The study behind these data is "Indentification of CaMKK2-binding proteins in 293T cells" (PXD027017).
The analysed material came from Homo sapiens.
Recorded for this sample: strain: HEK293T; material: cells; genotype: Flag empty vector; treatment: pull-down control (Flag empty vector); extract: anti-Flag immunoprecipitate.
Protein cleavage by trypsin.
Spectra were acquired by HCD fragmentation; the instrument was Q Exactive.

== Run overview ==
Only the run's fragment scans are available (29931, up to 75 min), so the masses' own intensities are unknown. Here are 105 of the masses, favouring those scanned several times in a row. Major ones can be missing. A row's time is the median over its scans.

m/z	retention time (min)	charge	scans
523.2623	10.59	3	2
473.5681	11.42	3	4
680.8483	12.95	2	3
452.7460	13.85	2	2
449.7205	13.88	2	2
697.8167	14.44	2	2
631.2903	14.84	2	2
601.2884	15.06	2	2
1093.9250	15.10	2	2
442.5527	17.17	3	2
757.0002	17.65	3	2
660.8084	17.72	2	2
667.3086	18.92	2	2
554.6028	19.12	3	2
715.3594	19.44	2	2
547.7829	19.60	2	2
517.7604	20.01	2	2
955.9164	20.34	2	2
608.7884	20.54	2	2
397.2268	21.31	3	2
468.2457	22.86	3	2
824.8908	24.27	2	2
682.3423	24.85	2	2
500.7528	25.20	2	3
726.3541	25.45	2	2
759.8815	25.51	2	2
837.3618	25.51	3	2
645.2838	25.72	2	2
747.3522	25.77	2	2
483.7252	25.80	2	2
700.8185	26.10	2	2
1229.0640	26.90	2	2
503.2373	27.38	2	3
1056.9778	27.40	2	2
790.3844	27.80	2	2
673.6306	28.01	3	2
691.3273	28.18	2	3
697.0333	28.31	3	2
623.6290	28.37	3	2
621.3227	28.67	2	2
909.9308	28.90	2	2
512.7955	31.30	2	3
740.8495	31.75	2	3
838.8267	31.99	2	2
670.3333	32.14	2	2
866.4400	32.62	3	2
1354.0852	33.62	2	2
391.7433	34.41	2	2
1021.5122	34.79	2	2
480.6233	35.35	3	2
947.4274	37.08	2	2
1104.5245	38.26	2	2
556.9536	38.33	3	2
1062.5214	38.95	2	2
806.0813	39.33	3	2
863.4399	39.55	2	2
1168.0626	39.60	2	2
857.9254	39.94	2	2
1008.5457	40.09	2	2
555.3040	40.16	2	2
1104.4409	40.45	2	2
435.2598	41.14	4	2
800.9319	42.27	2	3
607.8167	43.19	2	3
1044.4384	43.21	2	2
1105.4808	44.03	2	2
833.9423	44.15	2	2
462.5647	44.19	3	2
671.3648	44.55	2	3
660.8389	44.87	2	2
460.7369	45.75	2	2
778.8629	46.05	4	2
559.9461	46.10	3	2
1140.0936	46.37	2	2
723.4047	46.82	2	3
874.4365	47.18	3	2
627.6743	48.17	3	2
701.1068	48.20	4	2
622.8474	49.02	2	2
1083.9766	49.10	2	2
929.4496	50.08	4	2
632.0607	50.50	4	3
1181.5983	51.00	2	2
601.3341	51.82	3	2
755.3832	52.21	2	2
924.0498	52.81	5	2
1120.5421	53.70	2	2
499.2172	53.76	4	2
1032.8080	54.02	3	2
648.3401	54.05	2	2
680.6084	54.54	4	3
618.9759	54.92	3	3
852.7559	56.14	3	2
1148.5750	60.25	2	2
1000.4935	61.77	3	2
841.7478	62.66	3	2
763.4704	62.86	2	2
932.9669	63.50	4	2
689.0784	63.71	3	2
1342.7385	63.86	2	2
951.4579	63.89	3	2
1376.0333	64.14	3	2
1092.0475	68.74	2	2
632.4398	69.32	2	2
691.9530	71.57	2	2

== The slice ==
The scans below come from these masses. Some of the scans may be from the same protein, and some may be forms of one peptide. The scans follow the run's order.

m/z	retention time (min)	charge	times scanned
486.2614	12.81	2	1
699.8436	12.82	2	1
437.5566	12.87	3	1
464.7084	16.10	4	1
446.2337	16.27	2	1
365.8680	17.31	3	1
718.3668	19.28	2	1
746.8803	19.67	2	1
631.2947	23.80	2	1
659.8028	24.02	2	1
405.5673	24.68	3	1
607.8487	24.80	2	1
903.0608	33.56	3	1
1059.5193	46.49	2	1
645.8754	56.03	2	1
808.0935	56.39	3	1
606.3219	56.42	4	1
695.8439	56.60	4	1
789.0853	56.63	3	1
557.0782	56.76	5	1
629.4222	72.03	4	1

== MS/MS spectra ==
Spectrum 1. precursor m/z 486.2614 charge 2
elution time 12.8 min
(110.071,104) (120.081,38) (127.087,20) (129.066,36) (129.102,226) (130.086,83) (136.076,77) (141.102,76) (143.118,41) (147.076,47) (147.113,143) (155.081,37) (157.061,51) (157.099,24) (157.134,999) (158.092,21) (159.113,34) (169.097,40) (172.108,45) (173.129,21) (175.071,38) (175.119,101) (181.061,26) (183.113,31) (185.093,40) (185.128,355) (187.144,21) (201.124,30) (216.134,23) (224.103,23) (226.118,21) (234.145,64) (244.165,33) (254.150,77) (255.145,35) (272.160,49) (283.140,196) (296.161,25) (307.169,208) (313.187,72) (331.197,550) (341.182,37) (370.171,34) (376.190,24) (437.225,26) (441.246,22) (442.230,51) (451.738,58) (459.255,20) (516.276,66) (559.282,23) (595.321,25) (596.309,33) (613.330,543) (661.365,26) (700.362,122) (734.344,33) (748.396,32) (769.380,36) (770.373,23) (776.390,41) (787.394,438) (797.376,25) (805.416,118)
Potential peptides:
- ALSSPGQPSK: 0.99
Marked peaks:
ion	m/z
a2	157.134
y3	331.197
y6	613.330
y8	787.394
b2	185.128
y1-H2O	129.102
y6^2	307.169
internal-PGQ	283.140
y1	147.113
y7	700.362
y1-NH3	130.086
b3-H2O	254.150
y3-H2O	313.187
y5	516.276
y2	234.145
internal-SS-H2O	157.061
y4-NH3	442.230
b3	272.160
internal-SS-CO	147.076
internal-SP	185.093
internal-SS	175.071
internal-PG	155.081
b4-H2O	341.182
y8-H2O	769.380
internal-SPGQ	370.171
a3	244.165
y6-NH3	596.309
internal-LS-H2O	183.113
internal-LS	201.124
y6-H2O	595.321
internal-SP-CO	157.099
y8-NH3	770.373
y2-H2O	216.134
y4-H2O	441.246
internal-QP	226.118
internal-LS-CO	173.129
internal-PG-CO	127.087
y4	459.255

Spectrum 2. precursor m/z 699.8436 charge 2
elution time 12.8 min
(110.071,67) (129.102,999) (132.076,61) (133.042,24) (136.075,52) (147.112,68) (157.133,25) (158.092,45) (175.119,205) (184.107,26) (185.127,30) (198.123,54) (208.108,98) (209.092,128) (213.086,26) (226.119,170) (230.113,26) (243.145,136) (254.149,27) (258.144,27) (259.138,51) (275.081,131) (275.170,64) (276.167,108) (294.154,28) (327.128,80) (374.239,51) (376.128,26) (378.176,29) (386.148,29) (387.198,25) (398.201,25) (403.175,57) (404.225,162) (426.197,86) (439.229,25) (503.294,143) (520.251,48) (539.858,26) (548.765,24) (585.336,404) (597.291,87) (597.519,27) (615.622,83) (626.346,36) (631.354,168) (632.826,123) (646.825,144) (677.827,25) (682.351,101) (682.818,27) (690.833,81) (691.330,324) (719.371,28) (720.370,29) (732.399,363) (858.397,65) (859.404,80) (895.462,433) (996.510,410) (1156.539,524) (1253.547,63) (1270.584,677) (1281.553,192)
Potential peptides:
- KNC[Carbamidomethyl]TYTQVQTR: 0.99
Marked peaks:
ion	m/z
y10	1270.584
y9	1156.539
y7	895.462
y8	996.510
y6	732.399
precursor-NH3^2	691.330
y1	175.119
b2-NH3	226.119
y5	631.354
y3	404.225
y4	503.294
b2	243.145
internal-NC[Carbamidomethyl]	275.081
y2	276.167
precursor-H2O^2	690.833
y10-NH3	1253.547
b3	403.175
Y immonium	136.075
y2-NH3	259.138
y1-NH3	158.092
b3-NH3	386.148
internal-TQ	230.113
internal-NC[Carbamidomethyl]T	376.128
y3-NH3	387.198
y7-H2O^2	439.229
C(cam) immonium	133.042

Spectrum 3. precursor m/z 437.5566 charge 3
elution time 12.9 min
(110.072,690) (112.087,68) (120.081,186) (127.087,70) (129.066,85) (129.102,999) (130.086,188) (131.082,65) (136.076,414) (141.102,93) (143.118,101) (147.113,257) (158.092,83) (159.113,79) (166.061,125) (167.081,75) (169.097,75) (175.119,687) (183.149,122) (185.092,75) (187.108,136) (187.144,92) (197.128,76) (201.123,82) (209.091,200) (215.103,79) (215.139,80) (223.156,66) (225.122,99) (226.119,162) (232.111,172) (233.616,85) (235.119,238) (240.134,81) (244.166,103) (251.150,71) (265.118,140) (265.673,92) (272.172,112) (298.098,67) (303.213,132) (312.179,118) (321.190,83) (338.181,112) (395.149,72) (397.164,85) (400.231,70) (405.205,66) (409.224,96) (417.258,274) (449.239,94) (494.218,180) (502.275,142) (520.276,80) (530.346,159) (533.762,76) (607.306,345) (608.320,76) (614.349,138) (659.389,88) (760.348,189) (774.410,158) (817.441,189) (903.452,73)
Potential peptides:
- PHC[Carbamidomethyl]VPISAHHR: 0.99
Marked peaks:
ion	m/z
H immonium	110.072
y1	175.119
y5	607.306
b2	235.119
y7	817.441
b4	494.218
y2	312.179
y3^2	225.122
y7^2	409.224
y3	449.239
internal-HC[Carbamidomethyl]V	397.164
y1-NH3	158.092
y4	520.276
b3	395.149
R-NH3 immonium	112.087
y10^3	405.205

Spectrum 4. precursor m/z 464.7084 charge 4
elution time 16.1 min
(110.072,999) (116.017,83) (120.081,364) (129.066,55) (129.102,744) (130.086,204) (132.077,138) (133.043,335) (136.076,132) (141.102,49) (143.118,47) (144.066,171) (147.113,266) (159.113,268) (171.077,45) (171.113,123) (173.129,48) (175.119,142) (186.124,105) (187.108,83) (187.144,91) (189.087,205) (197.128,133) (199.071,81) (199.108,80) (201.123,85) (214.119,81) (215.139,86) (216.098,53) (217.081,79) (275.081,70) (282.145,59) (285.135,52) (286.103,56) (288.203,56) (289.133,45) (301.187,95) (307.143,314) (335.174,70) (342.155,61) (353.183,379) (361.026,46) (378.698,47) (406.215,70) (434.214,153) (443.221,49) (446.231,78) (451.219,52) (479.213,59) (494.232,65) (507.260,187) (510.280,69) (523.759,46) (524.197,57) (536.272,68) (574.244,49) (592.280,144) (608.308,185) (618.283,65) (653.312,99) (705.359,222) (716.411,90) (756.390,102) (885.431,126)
Potential peptides:
- NC[Carbamidomethyl]NFHHGFHPTTVC[Carbamidomethyl]K: 0.99
Marked peaks:
ion	m/z
H immonium	110.072
y1-H2O	129.102
y6^2	353.183
F immonium	120.081
C(cam) immonium	133.043
y2	307.143
y1	147.113
y6	705.359
y1-NH3	130.086
y4	507.260
y5	608.308
b2	275.081
y3	406.215
internal-HGF	342.155
internal-FHHG	479.213
y9^2	523.759
y2-H2O	289.133

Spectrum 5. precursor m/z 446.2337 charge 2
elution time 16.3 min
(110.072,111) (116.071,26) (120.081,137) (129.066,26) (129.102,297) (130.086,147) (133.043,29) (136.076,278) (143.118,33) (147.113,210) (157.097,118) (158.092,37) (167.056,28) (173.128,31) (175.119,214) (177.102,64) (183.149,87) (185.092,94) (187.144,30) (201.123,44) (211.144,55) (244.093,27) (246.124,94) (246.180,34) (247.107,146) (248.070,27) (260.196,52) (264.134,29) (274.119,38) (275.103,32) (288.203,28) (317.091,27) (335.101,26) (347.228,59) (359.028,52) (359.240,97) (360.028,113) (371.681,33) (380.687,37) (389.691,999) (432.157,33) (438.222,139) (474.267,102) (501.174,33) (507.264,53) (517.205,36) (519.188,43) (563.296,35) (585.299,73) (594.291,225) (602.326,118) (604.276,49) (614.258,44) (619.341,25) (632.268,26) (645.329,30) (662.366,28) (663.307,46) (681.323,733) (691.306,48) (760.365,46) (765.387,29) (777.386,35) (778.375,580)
Potential peptides:
- IPSSC[Carbamidomethyl]SLK: 0.99
Marked peaks:
ion	m/z
y7^2	389.691
y6	681.323
y7	778.375
y1-H2O	129.102
y5	594.291
y1	147.113
y1-NH3	130.086
internal-PS-CO	157.097
internal-PS	185.092
a2	183.149
y3	347.228
b2	211.144
y4	507.264
y2	260.196
a6	604.276
y6-H2O	663.307
y7-H2O	760.365
internal-SL	201.123
b6-H2O	614.258
internal-PSSC[Carbamidomethyl]S	519.188
y7-H2O^2	380.687
internal-PSSC[Carbamidomethyl]	432.157
internal-SL-CO	173.128
C(cam) immonium	133.043
internal-SSC[Carbamidomethyl]-H2O	317.091
internal-SC[Carbamidomethyl]	248.070
b6	632.268
internal-SSC[Carbamidomethyl]	335.101

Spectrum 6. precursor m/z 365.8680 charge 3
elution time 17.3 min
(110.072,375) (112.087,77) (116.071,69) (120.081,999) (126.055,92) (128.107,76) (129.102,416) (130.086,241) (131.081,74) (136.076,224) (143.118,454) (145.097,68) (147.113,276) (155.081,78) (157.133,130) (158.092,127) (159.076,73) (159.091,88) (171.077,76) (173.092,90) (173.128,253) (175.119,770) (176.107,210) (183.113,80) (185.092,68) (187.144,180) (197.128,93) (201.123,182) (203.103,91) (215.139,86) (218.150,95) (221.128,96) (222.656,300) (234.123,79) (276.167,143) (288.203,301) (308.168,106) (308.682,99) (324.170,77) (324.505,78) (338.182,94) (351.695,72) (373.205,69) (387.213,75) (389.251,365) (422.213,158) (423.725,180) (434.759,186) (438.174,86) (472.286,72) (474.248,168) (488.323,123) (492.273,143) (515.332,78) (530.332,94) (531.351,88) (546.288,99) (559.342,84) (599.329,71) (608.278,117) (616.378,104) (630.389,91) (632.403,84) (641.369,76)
Potential peptides:
- [Carbamidomethyl]-IHNADVTLR: 0.45
- IH[Carbamidomethyl]NADVTLR: 0.25
Marked peaks for the first candidate:
ion	m/z
y1	175.119
a1	143.118
H immonium	110.072
y3	389.251
y2	288.203
b3	422.213
y1-NH3	158.092
y4	488.323
b5	608.278
b2	308.168
internal-HNAD	438.174
R-NH3 immonium	112.087

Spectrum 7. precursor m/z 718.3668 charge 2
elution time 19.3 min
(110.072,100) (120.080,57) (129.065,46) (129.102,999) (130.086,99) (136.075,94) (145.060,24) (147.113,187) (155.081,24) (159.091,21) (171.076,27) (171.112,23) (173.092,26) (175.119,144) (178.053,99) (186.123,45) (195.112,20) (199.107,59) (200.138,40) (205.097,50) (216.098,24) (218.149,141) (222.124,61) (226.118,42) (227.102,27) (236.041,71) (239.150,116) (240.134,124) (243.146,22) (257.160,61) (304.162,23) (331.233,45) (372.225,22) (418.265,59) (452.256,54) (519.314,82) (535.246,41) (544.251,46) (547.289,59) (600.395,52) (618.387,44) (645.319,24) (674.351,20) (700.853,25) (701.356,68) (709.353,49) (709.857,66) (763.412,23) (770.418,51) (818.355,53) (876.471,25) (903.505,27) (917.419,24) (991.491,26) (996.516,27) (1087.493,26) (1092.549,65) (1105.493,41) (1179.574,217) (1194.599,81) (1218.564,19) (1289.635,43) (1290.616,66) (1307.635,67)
Potential peptides:
- KQSTDEEVTSLAK: 0.99
Marked peaks:
ion	m/z
y1-H2O	129.102
y11	1179.574
y1	147.113
y2	218.149
b2-NH3	240.134
b2-H2O	239.150
y1-NH3	130.086
y5	519.314
y12	1307.635
y12-NH3	1290.616
precursor-NH3^2	709.857
y10	1092.549
b2	257.160
y4	418.265
b7	818.355
precursor-H2O^2	709.353
b10-H2O^2	544.251
y3	331.233
y6	618.387
b12	1289.635
b10	1105.493
y2-H2O	200.138
y9	991.491
b10-H2O	1087.493
y8	876.471
b8	917.419
internal-QS	216.098
b12^2	645.319
b11	1218.564

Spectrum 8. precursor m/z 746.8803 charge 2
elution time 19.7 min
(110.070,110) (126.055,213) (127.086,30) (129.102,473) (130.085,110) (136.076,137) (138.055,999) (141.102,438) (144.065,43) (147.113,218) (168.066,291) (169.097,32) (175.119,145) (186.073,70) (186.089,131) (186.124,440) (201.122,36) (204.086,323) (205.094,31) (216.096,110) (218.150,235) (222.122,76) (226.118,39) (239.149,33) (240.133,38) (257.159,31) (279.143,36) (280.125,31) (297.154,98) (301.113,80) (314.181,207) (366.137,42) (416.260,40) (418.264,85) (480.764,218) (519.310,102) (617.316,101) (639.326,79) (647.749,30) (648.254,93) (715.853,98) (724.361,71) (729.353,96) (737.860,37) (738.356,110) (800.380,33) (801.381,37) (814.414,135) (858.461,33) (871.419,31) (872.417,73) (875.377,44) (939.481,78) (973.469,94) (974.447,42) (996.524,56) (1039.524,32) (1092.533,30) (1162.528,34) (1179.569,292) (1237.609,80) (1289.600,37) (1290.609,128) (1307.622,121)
Compared with scan 7, this peptide measures about 57.03 Da heavier. Recurring here: scan 7's y1, y2, y4, y5, y10, y11 and y12. Shifted by that mass: scan 7's b2 to 314.181, b7 to 875.377, b8 to 974.447, b10 to 1162.528.
Potential peptides:
- K[Carbamidomethyl]QSTDEEVTSLAK: 0.55
- [Carbamidomethyl]-KQSTDEEVTSLAK: 0.35
Marked peaks for the first candidate:
ion	m/z
y1-H2O	129.102
y11	1179.569
y2	218.150
y1	147.113
b2	314.181
y12-NH3	1290.609
y12	1307.622
y1-NH3	130.085
precursor-NH3^2	738.356
y5	519.310
b2-NH3	297.154
y9-H2O	973.469
y4	418.264
b7	875.377
b8	974.447
precursor-H2O^2	737.860
y12-H2O	1289.600
y2-NH3	201.122
b10	1162.528
y8-H2O	858.461
y10	1092.533

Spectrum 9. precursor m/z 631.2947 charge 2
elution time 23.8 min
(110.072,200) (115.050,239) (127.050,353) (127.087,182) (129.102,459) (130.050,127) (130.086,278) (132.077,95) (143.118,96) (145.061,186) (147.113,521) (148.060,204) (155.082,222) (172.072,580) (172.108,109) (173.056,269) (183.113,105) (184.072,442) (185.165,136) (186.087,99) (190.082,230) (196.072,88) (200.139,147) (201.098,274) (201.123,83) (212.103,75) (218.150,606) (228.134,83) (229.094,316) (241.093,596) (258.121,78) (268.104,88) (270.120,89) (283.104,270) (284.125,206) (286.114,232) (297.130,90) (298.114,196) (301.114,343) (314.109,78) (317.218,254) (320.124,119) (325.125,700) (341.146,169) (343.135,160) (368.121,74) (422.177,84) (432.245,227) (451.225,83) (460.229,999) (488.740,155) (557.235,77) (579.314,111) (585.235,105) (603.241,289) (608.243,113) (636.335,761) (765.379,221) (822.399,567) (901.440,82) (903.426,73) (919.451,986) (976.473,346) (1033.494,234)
Potential peptides:
- GGGGGGPGEGFDVAK: 0.99
Marked peaks:
ion	m/z
y9^2	460.229
y9	919.451
y6	636.335
b6-H2O	325.125
y2	218.150
b3	172.072
y8	822.399
y1	147.113
y1-H2O	129.102
y10	976.473
b4	229.094
internal-PGEGFD	603.241
y1-NH3	130.086
a4	201.098
y3	317.218
b2	115.050
y11	1033.494
b5	286.114
y4	432.245
internal-GP	155.082
y7	765.379
internal-PGE	284.125
internal-GP-CO	127.087
internal-GPGE	341.146
b6	343.135
y10^2	488.740
y2-H2O	200.139
internal-GFD	320.124
b9-H2O	608.243
y5	579.314
b5-H2O	268.104
b7-H2O	422.177
y2-NH3	201.123
y9-H2O^2	451.225
y9-H2O	901.440
a5	258.121
internal-GGP	212.103

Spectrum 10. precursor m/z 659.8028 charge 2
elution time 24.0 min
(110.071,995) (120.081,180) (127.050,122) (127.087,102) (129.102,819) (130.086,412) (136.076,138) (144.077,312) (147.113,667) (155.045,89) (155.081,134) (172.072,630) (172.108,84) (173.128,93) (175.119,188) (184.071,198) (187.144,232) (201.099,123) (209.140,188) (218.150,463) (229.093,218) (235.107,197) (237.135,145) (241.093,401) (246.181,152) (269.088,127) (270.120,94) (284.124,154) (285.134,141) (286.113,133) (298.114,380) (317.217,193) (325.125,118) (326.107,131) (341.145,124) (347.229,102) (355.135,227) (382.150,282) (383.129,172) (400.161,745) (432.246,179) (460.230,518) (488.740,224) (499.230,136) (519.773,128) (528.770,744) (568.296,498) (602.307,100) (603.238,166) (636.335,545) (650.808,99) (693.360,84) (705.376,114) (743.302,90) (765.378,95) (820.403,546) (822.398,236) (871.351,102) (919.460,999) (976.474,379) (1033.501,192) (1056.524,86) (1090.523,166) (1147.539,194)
Relative to scan 9, this peptide measures about 57.02 Da heavier. The peaks in common include that scan's y6, y7, y8, y9, y9^2, y10, y10^2 and y11. Shifted by that mass: scan 9's b2 to 172.072, b3 to 229.093, b4 to 286.113, b6 to 400.161.
Potential peptides:
- [Carbamidomethyl]-GGGGGGPGEGFDVAK: 0.60
Marked peaks:
ion	m/z
y9	919.460
y1-H2O	129.102
b6	400.161
y1	147.113
b2	172.072
y6	636.335
y9^2	460.230
y2	218.150
y1-NH3	130.086
y10	976.474
a2	144.077
b6-H2O	382.150
y8	822.398
y10^2	488.740
b3	229.093
y13	1147.539
y3	317.217
y11	1033.501
F immonium	120.081
y4	432.246
internal-PGEGFD	603.238
y12	1090.523
internal-PGE	284.124
internal-GP	155.081
b4	286.113
internal-GPGE	341.145
a3	201.099
b5-H2O	325.125
internal-GP-CO	127.087
y7	765.378

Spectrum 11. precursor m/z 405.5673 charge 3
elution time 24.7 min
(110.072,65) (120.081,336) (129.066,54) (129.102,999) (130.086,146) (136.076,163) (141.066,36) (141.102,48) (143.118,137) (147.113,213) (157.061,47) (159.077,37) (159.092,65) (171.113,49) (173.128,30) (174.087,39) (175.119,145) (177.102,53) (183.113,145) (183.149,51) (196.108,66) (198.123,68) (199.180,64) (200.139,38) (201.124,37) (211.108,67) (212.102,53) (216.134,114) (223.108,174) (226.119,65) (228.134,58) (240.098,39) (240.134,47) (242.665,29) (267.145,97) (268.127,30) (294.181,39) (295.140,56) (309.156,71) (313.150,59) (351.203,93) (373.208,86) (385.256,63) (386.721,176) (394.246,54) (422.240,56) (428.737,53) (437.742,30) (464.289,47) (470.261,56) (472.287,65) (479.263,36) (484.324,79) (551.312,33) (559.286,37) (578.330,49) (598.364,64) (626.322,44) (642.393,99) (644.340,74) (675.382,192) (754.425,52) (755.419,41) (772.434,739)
Potential peptides:
- LNSKPPNIGFK: 0.99
Marked peaks:
ion	m/z
y1-H2O	129.102
y7	772.434
F immonium	120.081
y1	147.113
y6	675.382
y7^2	386.721
y1-NH3	130.086
y3	351.203
internal-PPN	309.156
b2-NH3	211.108
b2	228.134
internal-PPNI	422.240
y5	578.330
y4	464.289
y2	294.181
a2	200.139
internal-PPNIG	479.263

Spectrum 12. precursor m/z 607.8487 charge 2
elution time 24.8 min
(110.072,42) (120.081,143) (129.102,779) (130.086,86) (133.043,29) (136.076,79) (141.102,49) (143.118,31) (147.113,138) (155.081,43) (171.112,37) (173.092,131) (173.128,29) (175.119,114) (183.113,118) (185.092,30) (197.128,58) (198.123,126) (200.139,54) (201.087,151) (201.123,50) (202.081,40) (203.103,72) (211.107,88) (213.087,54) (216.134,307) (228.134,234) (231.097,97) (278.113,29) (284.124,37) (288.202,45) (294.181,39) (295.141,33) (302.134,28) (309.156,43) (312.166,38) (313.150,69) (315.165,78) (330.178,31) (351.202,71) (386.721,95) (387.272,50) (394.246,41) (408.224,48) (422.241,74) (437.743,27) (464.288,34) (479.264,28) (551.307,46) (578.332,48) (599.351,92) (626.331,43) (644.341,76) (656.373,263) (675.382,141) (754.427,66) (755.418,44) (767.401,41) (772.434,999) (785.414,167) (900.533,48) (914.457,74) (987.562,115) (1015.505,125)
Same neutral mass as scan 11, in a different charge state and at about the same time. Shared peaks include scan 11's y1, y2, y3, y4, y5, y6, y7 and y7^2.
Potential peptides:
- LNSKPPNIGFK: 0.99
Marked peaks:
ion	m/z
y7	772.434
y1-H2O	129.102
b2	228.134
F immonium	120.081
y6	675.382
y1	147.113
y9	987.562
y7^2	386.721
b2-NH3	211.107
y1-NH3	130.086
b3	315.165
internal-PPNI	422.241
y3	351.202
a2	200.139
y8	900.533
y5	578.332
y10^2	551.307
internal-PPN	309.156
internal-PPNIGF	626.331
y2	294.181
internal-NSK-H2O	312.166
y4	464.288
internal-NSK	330.178
internal-PPNIG	479.264
Likely also present: AETEEGPDVLR, charge 2, m/z 608.30; its peaks: y1 175.119, b2 201.087, y2 288.202, b3 302.134, y3 387.272, y5 599.351, y6 656.373, y7 785.414, y8 914.457, y9 1015.505

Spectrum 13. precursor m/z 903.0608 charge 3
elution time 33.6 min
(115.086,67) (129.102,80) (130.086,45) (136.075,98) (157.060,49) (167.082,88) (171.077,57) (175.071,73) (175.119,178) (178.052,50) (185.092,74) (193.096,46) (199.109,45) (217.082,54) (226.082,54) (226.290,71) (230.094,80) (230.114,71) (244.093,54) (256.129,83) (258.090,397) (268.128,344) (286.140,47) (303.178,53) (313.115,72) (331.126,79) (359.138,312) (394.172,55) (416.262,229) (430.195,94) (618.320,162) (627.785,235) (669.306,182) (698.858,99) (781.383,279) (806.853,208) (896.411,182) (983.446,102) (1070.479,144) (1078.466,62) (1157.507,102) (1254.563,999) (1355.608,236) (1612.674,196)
Potential peptides:
- SSSSVTTSETQPC[Carbamidomethyl]TPSSSDYSDLQR: 0.99
Marked peaks:
ion	m/z
y11	1254.563
internal-PC[Carbamidomethyl]	258.090
internal-TPS-H2O	268.128
internal-PC[Carbamidomethyl]T	359.138
y6	781.383
y12	1355.608
y11^2	627.785
y3	416.262
y14^2	806.853
y7	896.411
y12-H2O^2	669.306
y1	175.119
y5	618.320
y9	1070.479
y10	1157.507
y8	983.446
Y immonium	136.075
b5-H2O	430.195
internal-PS-H2O	167.082
internal-PC[Carbamidomethyl]-CO	230.094
b4-H2O	331.126
internal-PS	185.092
b2	175.071
internal-TQ	230.114
b3-H2O	244.093
internal-SE	217.082
y2	303.178
b2-H2O	157.060
internal-TPS	286.140
internal-TP	199.109

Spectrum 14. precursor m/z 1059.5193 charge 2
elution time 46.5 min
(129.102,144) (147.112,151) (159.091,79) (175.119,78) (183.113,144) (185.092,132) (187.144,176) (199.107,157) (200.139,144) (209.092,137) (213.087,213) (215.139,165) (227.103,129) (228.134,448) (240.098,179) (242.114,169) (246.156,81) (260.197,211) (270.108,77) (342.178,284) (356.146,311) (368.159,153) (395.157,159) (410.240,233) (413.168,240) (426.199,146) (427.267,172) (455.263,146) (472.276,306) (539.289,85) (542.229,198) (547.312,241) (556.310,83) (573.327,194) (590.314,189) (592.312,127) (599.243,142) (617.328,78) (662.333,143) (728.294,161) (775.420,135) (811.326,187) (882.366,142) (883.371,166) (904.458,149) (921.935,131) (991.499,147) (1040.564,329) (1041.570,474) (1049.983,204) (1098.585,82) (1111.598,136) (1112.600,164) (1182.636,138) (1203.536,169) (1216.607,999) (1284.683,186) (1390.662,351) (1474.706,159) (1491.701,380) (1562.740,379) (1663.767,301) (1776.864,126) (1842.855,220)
Potential peptides:
- GGINLTATC[Propionamide]PQSELDAETVK: 0.90
Marked peaks:
ion	m/z
y11	1216.607
b3	228.134
y13	1491.701
y14	1562.740
y12	1390.662
y15	1663.767
b4	342.178
y5	547.312
a5	427.267
y1	147.112
y8	904.458
y9	991.499
b5	455.263
a3	200.139
y1-H2O	129.102
y6	662.333
y7	775.420
y16	1776.864
b6-NH3	539.289
b6	556.310

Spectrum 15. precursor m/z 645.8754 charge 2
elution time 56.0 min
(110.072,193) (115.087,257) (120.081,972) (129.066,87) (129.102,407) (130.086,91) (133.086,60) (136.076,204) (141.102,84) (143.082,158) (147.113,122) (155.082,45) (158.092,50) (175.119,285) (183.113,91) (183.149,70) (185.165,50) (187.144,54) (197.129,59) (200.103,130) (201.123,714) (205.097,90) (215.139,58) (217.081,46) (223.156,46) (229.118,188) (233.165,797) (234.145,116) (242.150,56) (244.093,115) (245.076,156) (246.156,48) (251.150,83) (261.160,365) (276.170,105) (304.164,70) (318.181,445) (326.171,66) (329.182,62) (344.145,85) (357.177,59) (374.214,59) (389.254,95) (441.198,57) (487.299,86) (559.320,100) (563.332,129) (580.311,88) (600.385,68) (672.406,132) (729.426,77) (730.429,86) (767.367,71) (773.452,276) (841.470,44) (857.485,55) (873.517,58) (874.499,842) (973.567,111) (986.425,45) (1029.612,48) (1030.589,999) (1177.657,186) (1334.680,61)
Potential peptides:
- IFGVTTLD[Carbamidomethyl]IVR: 0.70
Marked peaks:
ion	m/z
y9	1030.589
F immonium	120.081
y7	874.499
a2	233.165
internal-VT	201.123
b3	318.181
b2	261.160
y1	175.119
y6	773.452
y10	1177.657
y5	672.406
y8	973.567
y4	559.320
internal-VT-H2O	183.113
internal-FG	205.097
internal-FGV	304.164
internal-TL-H2O	197.129
internal-TL	215.139
internal-TL-CO	187.144
y1-NH3	158.092

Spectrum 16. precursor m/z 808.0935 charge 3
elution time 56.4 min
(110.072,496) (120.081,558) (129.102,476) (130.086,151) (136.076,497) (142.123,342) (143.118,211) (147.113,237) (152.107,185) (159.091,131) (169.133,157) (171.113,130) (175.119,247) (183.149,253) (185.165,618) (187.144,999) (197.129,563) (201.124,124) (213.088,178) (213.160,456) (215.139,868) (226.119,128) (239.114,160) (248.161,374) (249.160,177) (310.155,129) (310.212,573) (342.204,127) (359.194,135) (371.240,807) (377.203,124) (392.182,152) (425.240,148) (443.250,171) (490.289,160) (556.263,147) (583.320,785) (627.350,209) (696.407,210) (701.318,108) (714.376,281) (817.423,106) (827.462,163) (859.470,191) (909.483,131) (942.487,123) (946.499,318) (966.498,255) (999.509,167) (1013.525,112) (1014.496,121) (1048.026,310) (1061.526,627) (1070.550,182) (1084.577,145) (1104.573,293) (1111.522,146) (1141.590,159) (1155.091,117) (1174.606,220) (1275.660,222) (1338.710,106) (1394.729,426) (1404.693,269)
Potential peptides:
- LTLYDIAHTPGVAAD[Carbamidomethyl]LSHIETK: 0.65
Marked peaks:
ion	m/z
a2	187.144
b2	215.139
b3-H2O	310.212
b2-H2O	197.129
Y immonium	136.076
H immonium	110.072
y1-H2O	129.102
y13	1394.729
y2	248.161
y19^2	1048.026
y20^2	1104.573
y6	714.376
y18^2	966.498
y1	147.113
internal-VA-CO	143.118
y5	627.350
y9	1070.550
y8	999.509
y7	827.462
internal-HT	239.114
y4	490.289
y10	1141.590
internal-LYD	392.182
y1-NH3	130.086
y3-H2O	359.194
b8-H2O	909.483
internal-VA	171.113
y3	377.203
internal-LS	201.124
y21^2	1155.091

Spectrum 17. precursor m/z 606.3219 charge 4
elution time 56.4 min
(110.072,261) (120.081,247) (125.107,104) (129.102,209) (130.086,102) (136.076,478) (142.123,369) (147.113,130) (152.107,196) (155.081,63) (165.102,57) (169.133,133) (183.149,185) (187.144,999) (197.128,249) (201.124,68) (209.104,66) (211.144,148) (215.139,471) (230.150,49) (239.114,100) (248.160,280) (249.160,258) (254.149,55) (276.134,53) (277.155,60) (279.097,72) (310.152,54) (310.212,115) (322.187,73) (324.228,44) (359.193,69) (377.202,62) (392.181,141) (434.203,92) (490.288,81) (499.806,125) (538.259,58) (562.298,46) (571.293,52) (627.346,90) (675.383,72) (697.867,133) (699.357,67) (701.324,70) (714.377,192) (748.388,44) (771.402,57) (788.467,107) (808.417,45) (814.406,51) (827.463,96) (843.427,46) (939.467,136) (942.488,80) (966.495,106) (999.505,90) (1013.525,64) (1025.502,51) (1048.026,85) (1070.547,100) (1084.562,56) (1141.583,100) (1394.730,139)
Potential peptides:
- LTLYDIAHTPGVAAD[Carbamidomethyl]LSHIETK: 0.70
Marked peaks:
ion	m/z
a2	187.144
Y immonium	136.076
b2	215.139
y2	248.160
H immonium	110.072
internal-LY-CO	249.160
b2-H2O	197.128
y1-H2O	129.102
y6	714.377
internal-LYD	392.181
y13	1394.730
y13^2	697.867
y1	147.113
b3-H2O	310.212
y18^2	966.495
y1-NH3	130.086
internal-HT	239.114
y9	1070.547
y10	1141.583
y7	827.463
y8	999.505
y5	627.346
y19^2	1048.026
y4	490.288
internal-IAH	322.187
internal-YD	279.097
y3-H2O	359.193
internal-LS	201.124
internal-AH	209.104
internal-PG	155.081
y3	377.202
internal-LY	277.155
internal-PGV	254.149
internal-AHT	310.152
y10^2	571.293
y2-H2O	230.150
y16-H2O^2	843.427
y14^2	748.388

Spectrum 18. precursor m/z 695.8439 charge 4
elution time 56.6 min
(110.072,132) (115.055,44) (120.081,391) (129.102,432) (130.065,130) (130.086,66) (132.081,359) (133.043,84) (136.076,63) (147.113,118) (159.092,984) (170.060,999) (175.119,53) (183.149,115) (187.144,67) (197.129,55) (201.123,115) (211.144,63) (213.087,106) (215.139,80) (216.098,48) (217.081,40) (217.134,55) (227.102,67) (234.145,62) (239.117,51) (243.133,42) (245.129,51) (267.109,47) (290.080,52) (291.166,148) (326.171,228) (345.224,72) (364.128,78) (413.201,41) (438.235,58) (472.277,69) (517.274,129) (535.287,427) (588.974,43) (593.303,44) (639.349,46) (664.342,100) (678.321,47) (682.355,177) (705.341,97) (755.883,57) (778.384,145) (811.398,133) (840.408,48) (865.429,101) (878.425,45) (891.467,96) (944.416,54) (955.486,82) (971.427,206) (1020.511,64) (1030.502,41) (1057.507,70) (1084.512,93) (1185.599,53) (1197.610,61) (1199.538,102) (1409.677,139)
Potential peptides:
- WPDLQSHHELKPLDIC[Carbamidomethyl]EFPFGSK: 0.99
Marked peaks:
ion	m/z
W immonium	159.092
y1-H2O	129.102
y5	535.287
F immonium	120.081
internal-PDL	326.171
y8	971.427
y6	682.355
y3	291.166
y12	1409.677
y7	811.398
H immonium	110.072
y5-H2O	517.274
y1	147.113
internal-PL-CO	183.149
internal-PD	213.087
y10	1199.538
y22^3	865.429
y6-H2O	664.342
y12^2	705.341
y9	1084.512
C(cam) immonium	133.043
internal-EL-CO	215.139
y1-NH3	130.086
internal-PL	211.144
y2	234.145
y4	438.235
internal-FP-CO	217.134
internal-C[Carbamidomethyl]E	290.080
internal-FP	245.129
internal-QS	216.098
b14-NH3^2	840.408
internal-PDLQSH	678.321
internal-HE	267.109
internal-EL	243.133

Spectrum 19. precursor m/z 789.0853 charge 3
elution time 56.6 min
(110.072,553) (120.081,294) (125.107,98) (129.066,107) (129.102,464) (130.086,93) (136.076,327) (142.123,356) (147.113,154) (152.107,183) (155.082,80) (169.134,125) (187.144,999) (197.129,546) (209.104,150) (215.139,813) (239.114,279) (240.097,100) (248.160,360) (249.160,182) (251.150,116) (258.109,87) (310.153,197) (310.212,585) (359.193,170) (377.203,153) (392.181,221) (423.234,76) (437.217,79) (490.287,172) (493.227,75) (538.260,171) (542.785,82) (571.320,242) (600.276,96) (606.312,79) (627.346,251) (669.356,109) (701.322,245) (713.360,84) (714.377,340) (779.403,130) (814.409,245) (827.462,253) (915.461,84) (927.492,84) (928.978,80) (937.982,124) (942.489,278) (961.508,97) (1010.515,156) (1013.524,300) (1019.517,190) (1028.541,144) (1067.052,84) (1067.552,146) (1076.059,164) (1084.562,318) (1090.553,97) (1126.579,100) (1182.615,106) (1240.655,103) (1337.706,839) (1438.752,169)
Potential peptides:
- LTLYDIAHTPGVAADLSHIETK: 0.99
Marked peaks:
ion	m/z
a2	187.144
y13	1337.706
b2	215.139
b3-H2O	310.212
H immonium	110.072
b2-H2O	197.129
y1-H2O	129.102
y2	248.160
y6	714.377
Y immonium	136.076
y10	1084.562
y9	1013.524
internal-HT	239.114
y8	942.489
y7	827.462
y5	627.346
internal-LYD	392.181
internal-AHT	310.153
y19^2	1019.517
y4	490.287
y3-H2O	359.193
y14	1438.752
y20^2	1076.059
y1	147.113
y3	377.203
internal-AH	209.104
y20-H2O^2 iso1	1067.552
b9	1028.541
y15-H2O^2	779.403
y18^2	937.982
internal-HI	251.150
y13^2	669.356
b11	1182.615
y12	1240.655
y21^2	1126.579
y1-NH3	130.086
internal-AAD	258.109
y20-H2O^2	1067.052
b8	927.492
y10^2	542.785
internal-PG	155.082
y18-H2O^2	928.978
b5	606.312
internal-DIAH	437.217
internal-IAHT	423.234
internal-TLYD	493.227

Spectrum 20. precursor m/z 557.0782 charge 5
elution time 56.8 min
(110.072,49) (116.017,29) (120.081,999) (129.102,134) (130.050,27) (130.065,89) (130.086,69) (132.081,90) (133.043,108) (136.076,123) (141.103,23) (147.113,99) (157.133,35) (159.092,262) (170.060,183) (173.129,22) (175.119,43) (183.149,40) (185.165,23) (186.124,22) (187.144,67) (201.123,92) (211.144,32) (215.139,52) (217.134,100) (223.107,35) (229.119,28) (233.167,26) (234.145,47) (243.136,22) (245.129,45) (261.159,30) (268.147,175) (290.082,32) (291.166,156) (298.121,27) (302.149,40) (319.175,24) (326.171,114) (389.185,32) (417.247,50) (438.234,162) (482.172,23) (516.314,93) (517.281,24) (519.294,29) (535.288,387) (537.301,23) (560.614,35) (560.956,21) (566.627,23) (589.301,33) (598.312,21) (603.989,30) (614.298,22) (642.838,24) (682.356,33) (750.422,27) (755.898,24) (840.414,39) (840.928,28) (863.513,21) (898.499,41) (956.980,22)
Potential peptides:
- WPDLQSHHELKPLDIC[Carbamidomethyl]EFPFGSK isolated at M+1: 0.90
Marked peaks:
ion	m/z
F immonium	120.081
y5	535.288
W immonium	159.092
y5^2	268.147
y4	438.234
y3	291.166
y1-H2O	129.102
internal-PDL	326.171
C(cam) immonium	133.043
internal-FP-CO	217.134
y1	147.113
internal-DL-CO	201.123
y1-NH3	130.086
internal-EL-CO	215.139
H immonium	110.072
y2	234.145
internal-FP	245.129
internal-PL-CO	183.149
internal-PFG	302.149
b14-NH3^2	840.414
y6	682.356
internal-PL	211.144
internal-C[Carbamidomethyl]E	290.082
internal-PFGS	389.185
internal-DL	229.119
y5-H2O	517.281
internal-EL	243.136

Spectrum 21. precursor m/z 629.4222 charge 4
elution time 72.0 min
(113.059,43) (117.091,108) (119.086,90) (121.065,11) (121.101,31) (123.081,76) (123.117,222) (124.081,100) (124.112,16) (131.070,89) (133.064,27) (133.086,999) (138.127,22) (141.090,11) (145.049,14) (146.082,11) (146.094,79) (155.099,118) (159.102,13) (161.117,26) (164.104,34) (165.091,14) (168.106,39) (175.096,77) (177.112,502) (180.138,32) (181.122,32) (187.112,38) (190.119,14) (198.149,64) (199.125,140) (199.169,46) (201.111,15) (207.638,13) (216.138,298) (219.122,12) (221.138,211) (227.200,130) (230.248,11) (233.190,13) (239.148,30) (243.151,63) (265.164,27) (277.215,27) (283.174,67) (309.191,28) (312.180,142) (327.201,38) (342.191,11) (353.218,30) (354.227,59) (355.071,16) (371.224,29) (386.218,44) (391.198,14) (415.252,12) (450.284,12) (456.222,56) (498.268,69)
Potential peptides: no peptide assigned

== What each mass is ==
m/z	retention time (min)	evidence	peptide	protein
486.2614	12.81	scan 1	ALSSPGQPSK	SMAD5
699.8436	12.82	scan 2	KNC[Carbamidomethyl]TYTQVQTR	TCEA1 (or a close relative)
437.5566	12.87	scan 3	PHC[Carbamidomethyl]VPISAHHR	DRG1
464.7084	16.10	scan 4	NC[Carbamidomethyl]NFHHGFHPTTVC[Carbamidomethyl]K	SMAD5
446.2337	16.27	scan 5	IPSSC[Carbamidomethyl]SLK	SMAD5
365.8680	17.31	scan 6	[Carbamidomethyl]-IHNADVTLR (only a guess)	DRG1, if the peptide is right
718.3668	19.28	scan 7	KQSTDEEVTSLAK	TCEA1
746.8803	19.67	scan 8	K[Carbamidomethyl]QSTDEEVTSLAK (site uncertain)	TCEA1
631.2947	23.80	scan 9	GGGGGGPGEGFDVAK	DRG1
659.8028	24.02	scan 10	[Carbamidomethyl]-GGGGGGPGEGFDVAK (uncertain)	DRG1, if the peptide is right
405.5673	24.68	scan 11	LNSKPPNIGFK	DRG1
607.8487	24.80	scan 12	LNSKPPNIGFK	DRG1
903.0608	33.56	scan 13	SSSSVTTSETQPC[Carbamidomethyl]TPSSSDYSDLQR	VASP
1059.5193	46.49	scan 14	GGINLTATC[Propionamide]PQSELDAETVK	DRG1
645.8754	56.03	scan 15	IFGVTTLD[Carbamidomethyl]IVR (uncertain)	MDH2, if the peptide is right
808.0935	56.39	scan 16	LTLYDIAHTPGVAAD[Carbamidomethyl]LSHIETK (uncertain)	MDH2, if the peptide is right
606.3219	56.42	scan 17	LTLYDIAHTPGVAAD[Carbamidomethyl]LSHIETK (uncertain)	MDH2, if the peptide is right
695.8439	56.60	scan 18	WPDLQSHHELKPLDIC[Carbamidomethyl]EFPFGSK	SMAD5
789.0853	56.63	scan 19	LTLYDIAHTPGVAADLSHIETK	MDH2
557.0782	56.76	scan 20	WPDLQSHHELKPLDIC[Carbamidomethyl]EFPFGSK isolated at M+1	SMAD5
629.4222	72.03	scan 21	unknown	-

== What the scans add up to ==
- Scans 1, 4, 5, 18 and 20: 4 peptides of Mothers against decapentaplegic homolog 5 (SMAD5, Q99717). These scans cover residues 55-64, 95-117 and 359-381 of its 465 residues.
- Scans 2, 7 and 8: 2 peptides of Transcription elongation factor A protein 1 (TCEA1, P23193). These scans cover residues 55-67 and 269-279 of its 301 residues. 1 of the peptides could also come from a close relative.
- Scans 3, 9, 11, 12 and 14: 4 peptides of Developmentally-regulated GTP-binding protein 1 (DRG1, Q9Y295). These scans cover residues 47-61, 172-182, 187-206 and 265-275 of its 367 residues. Scans 6 and 10 may belong here too.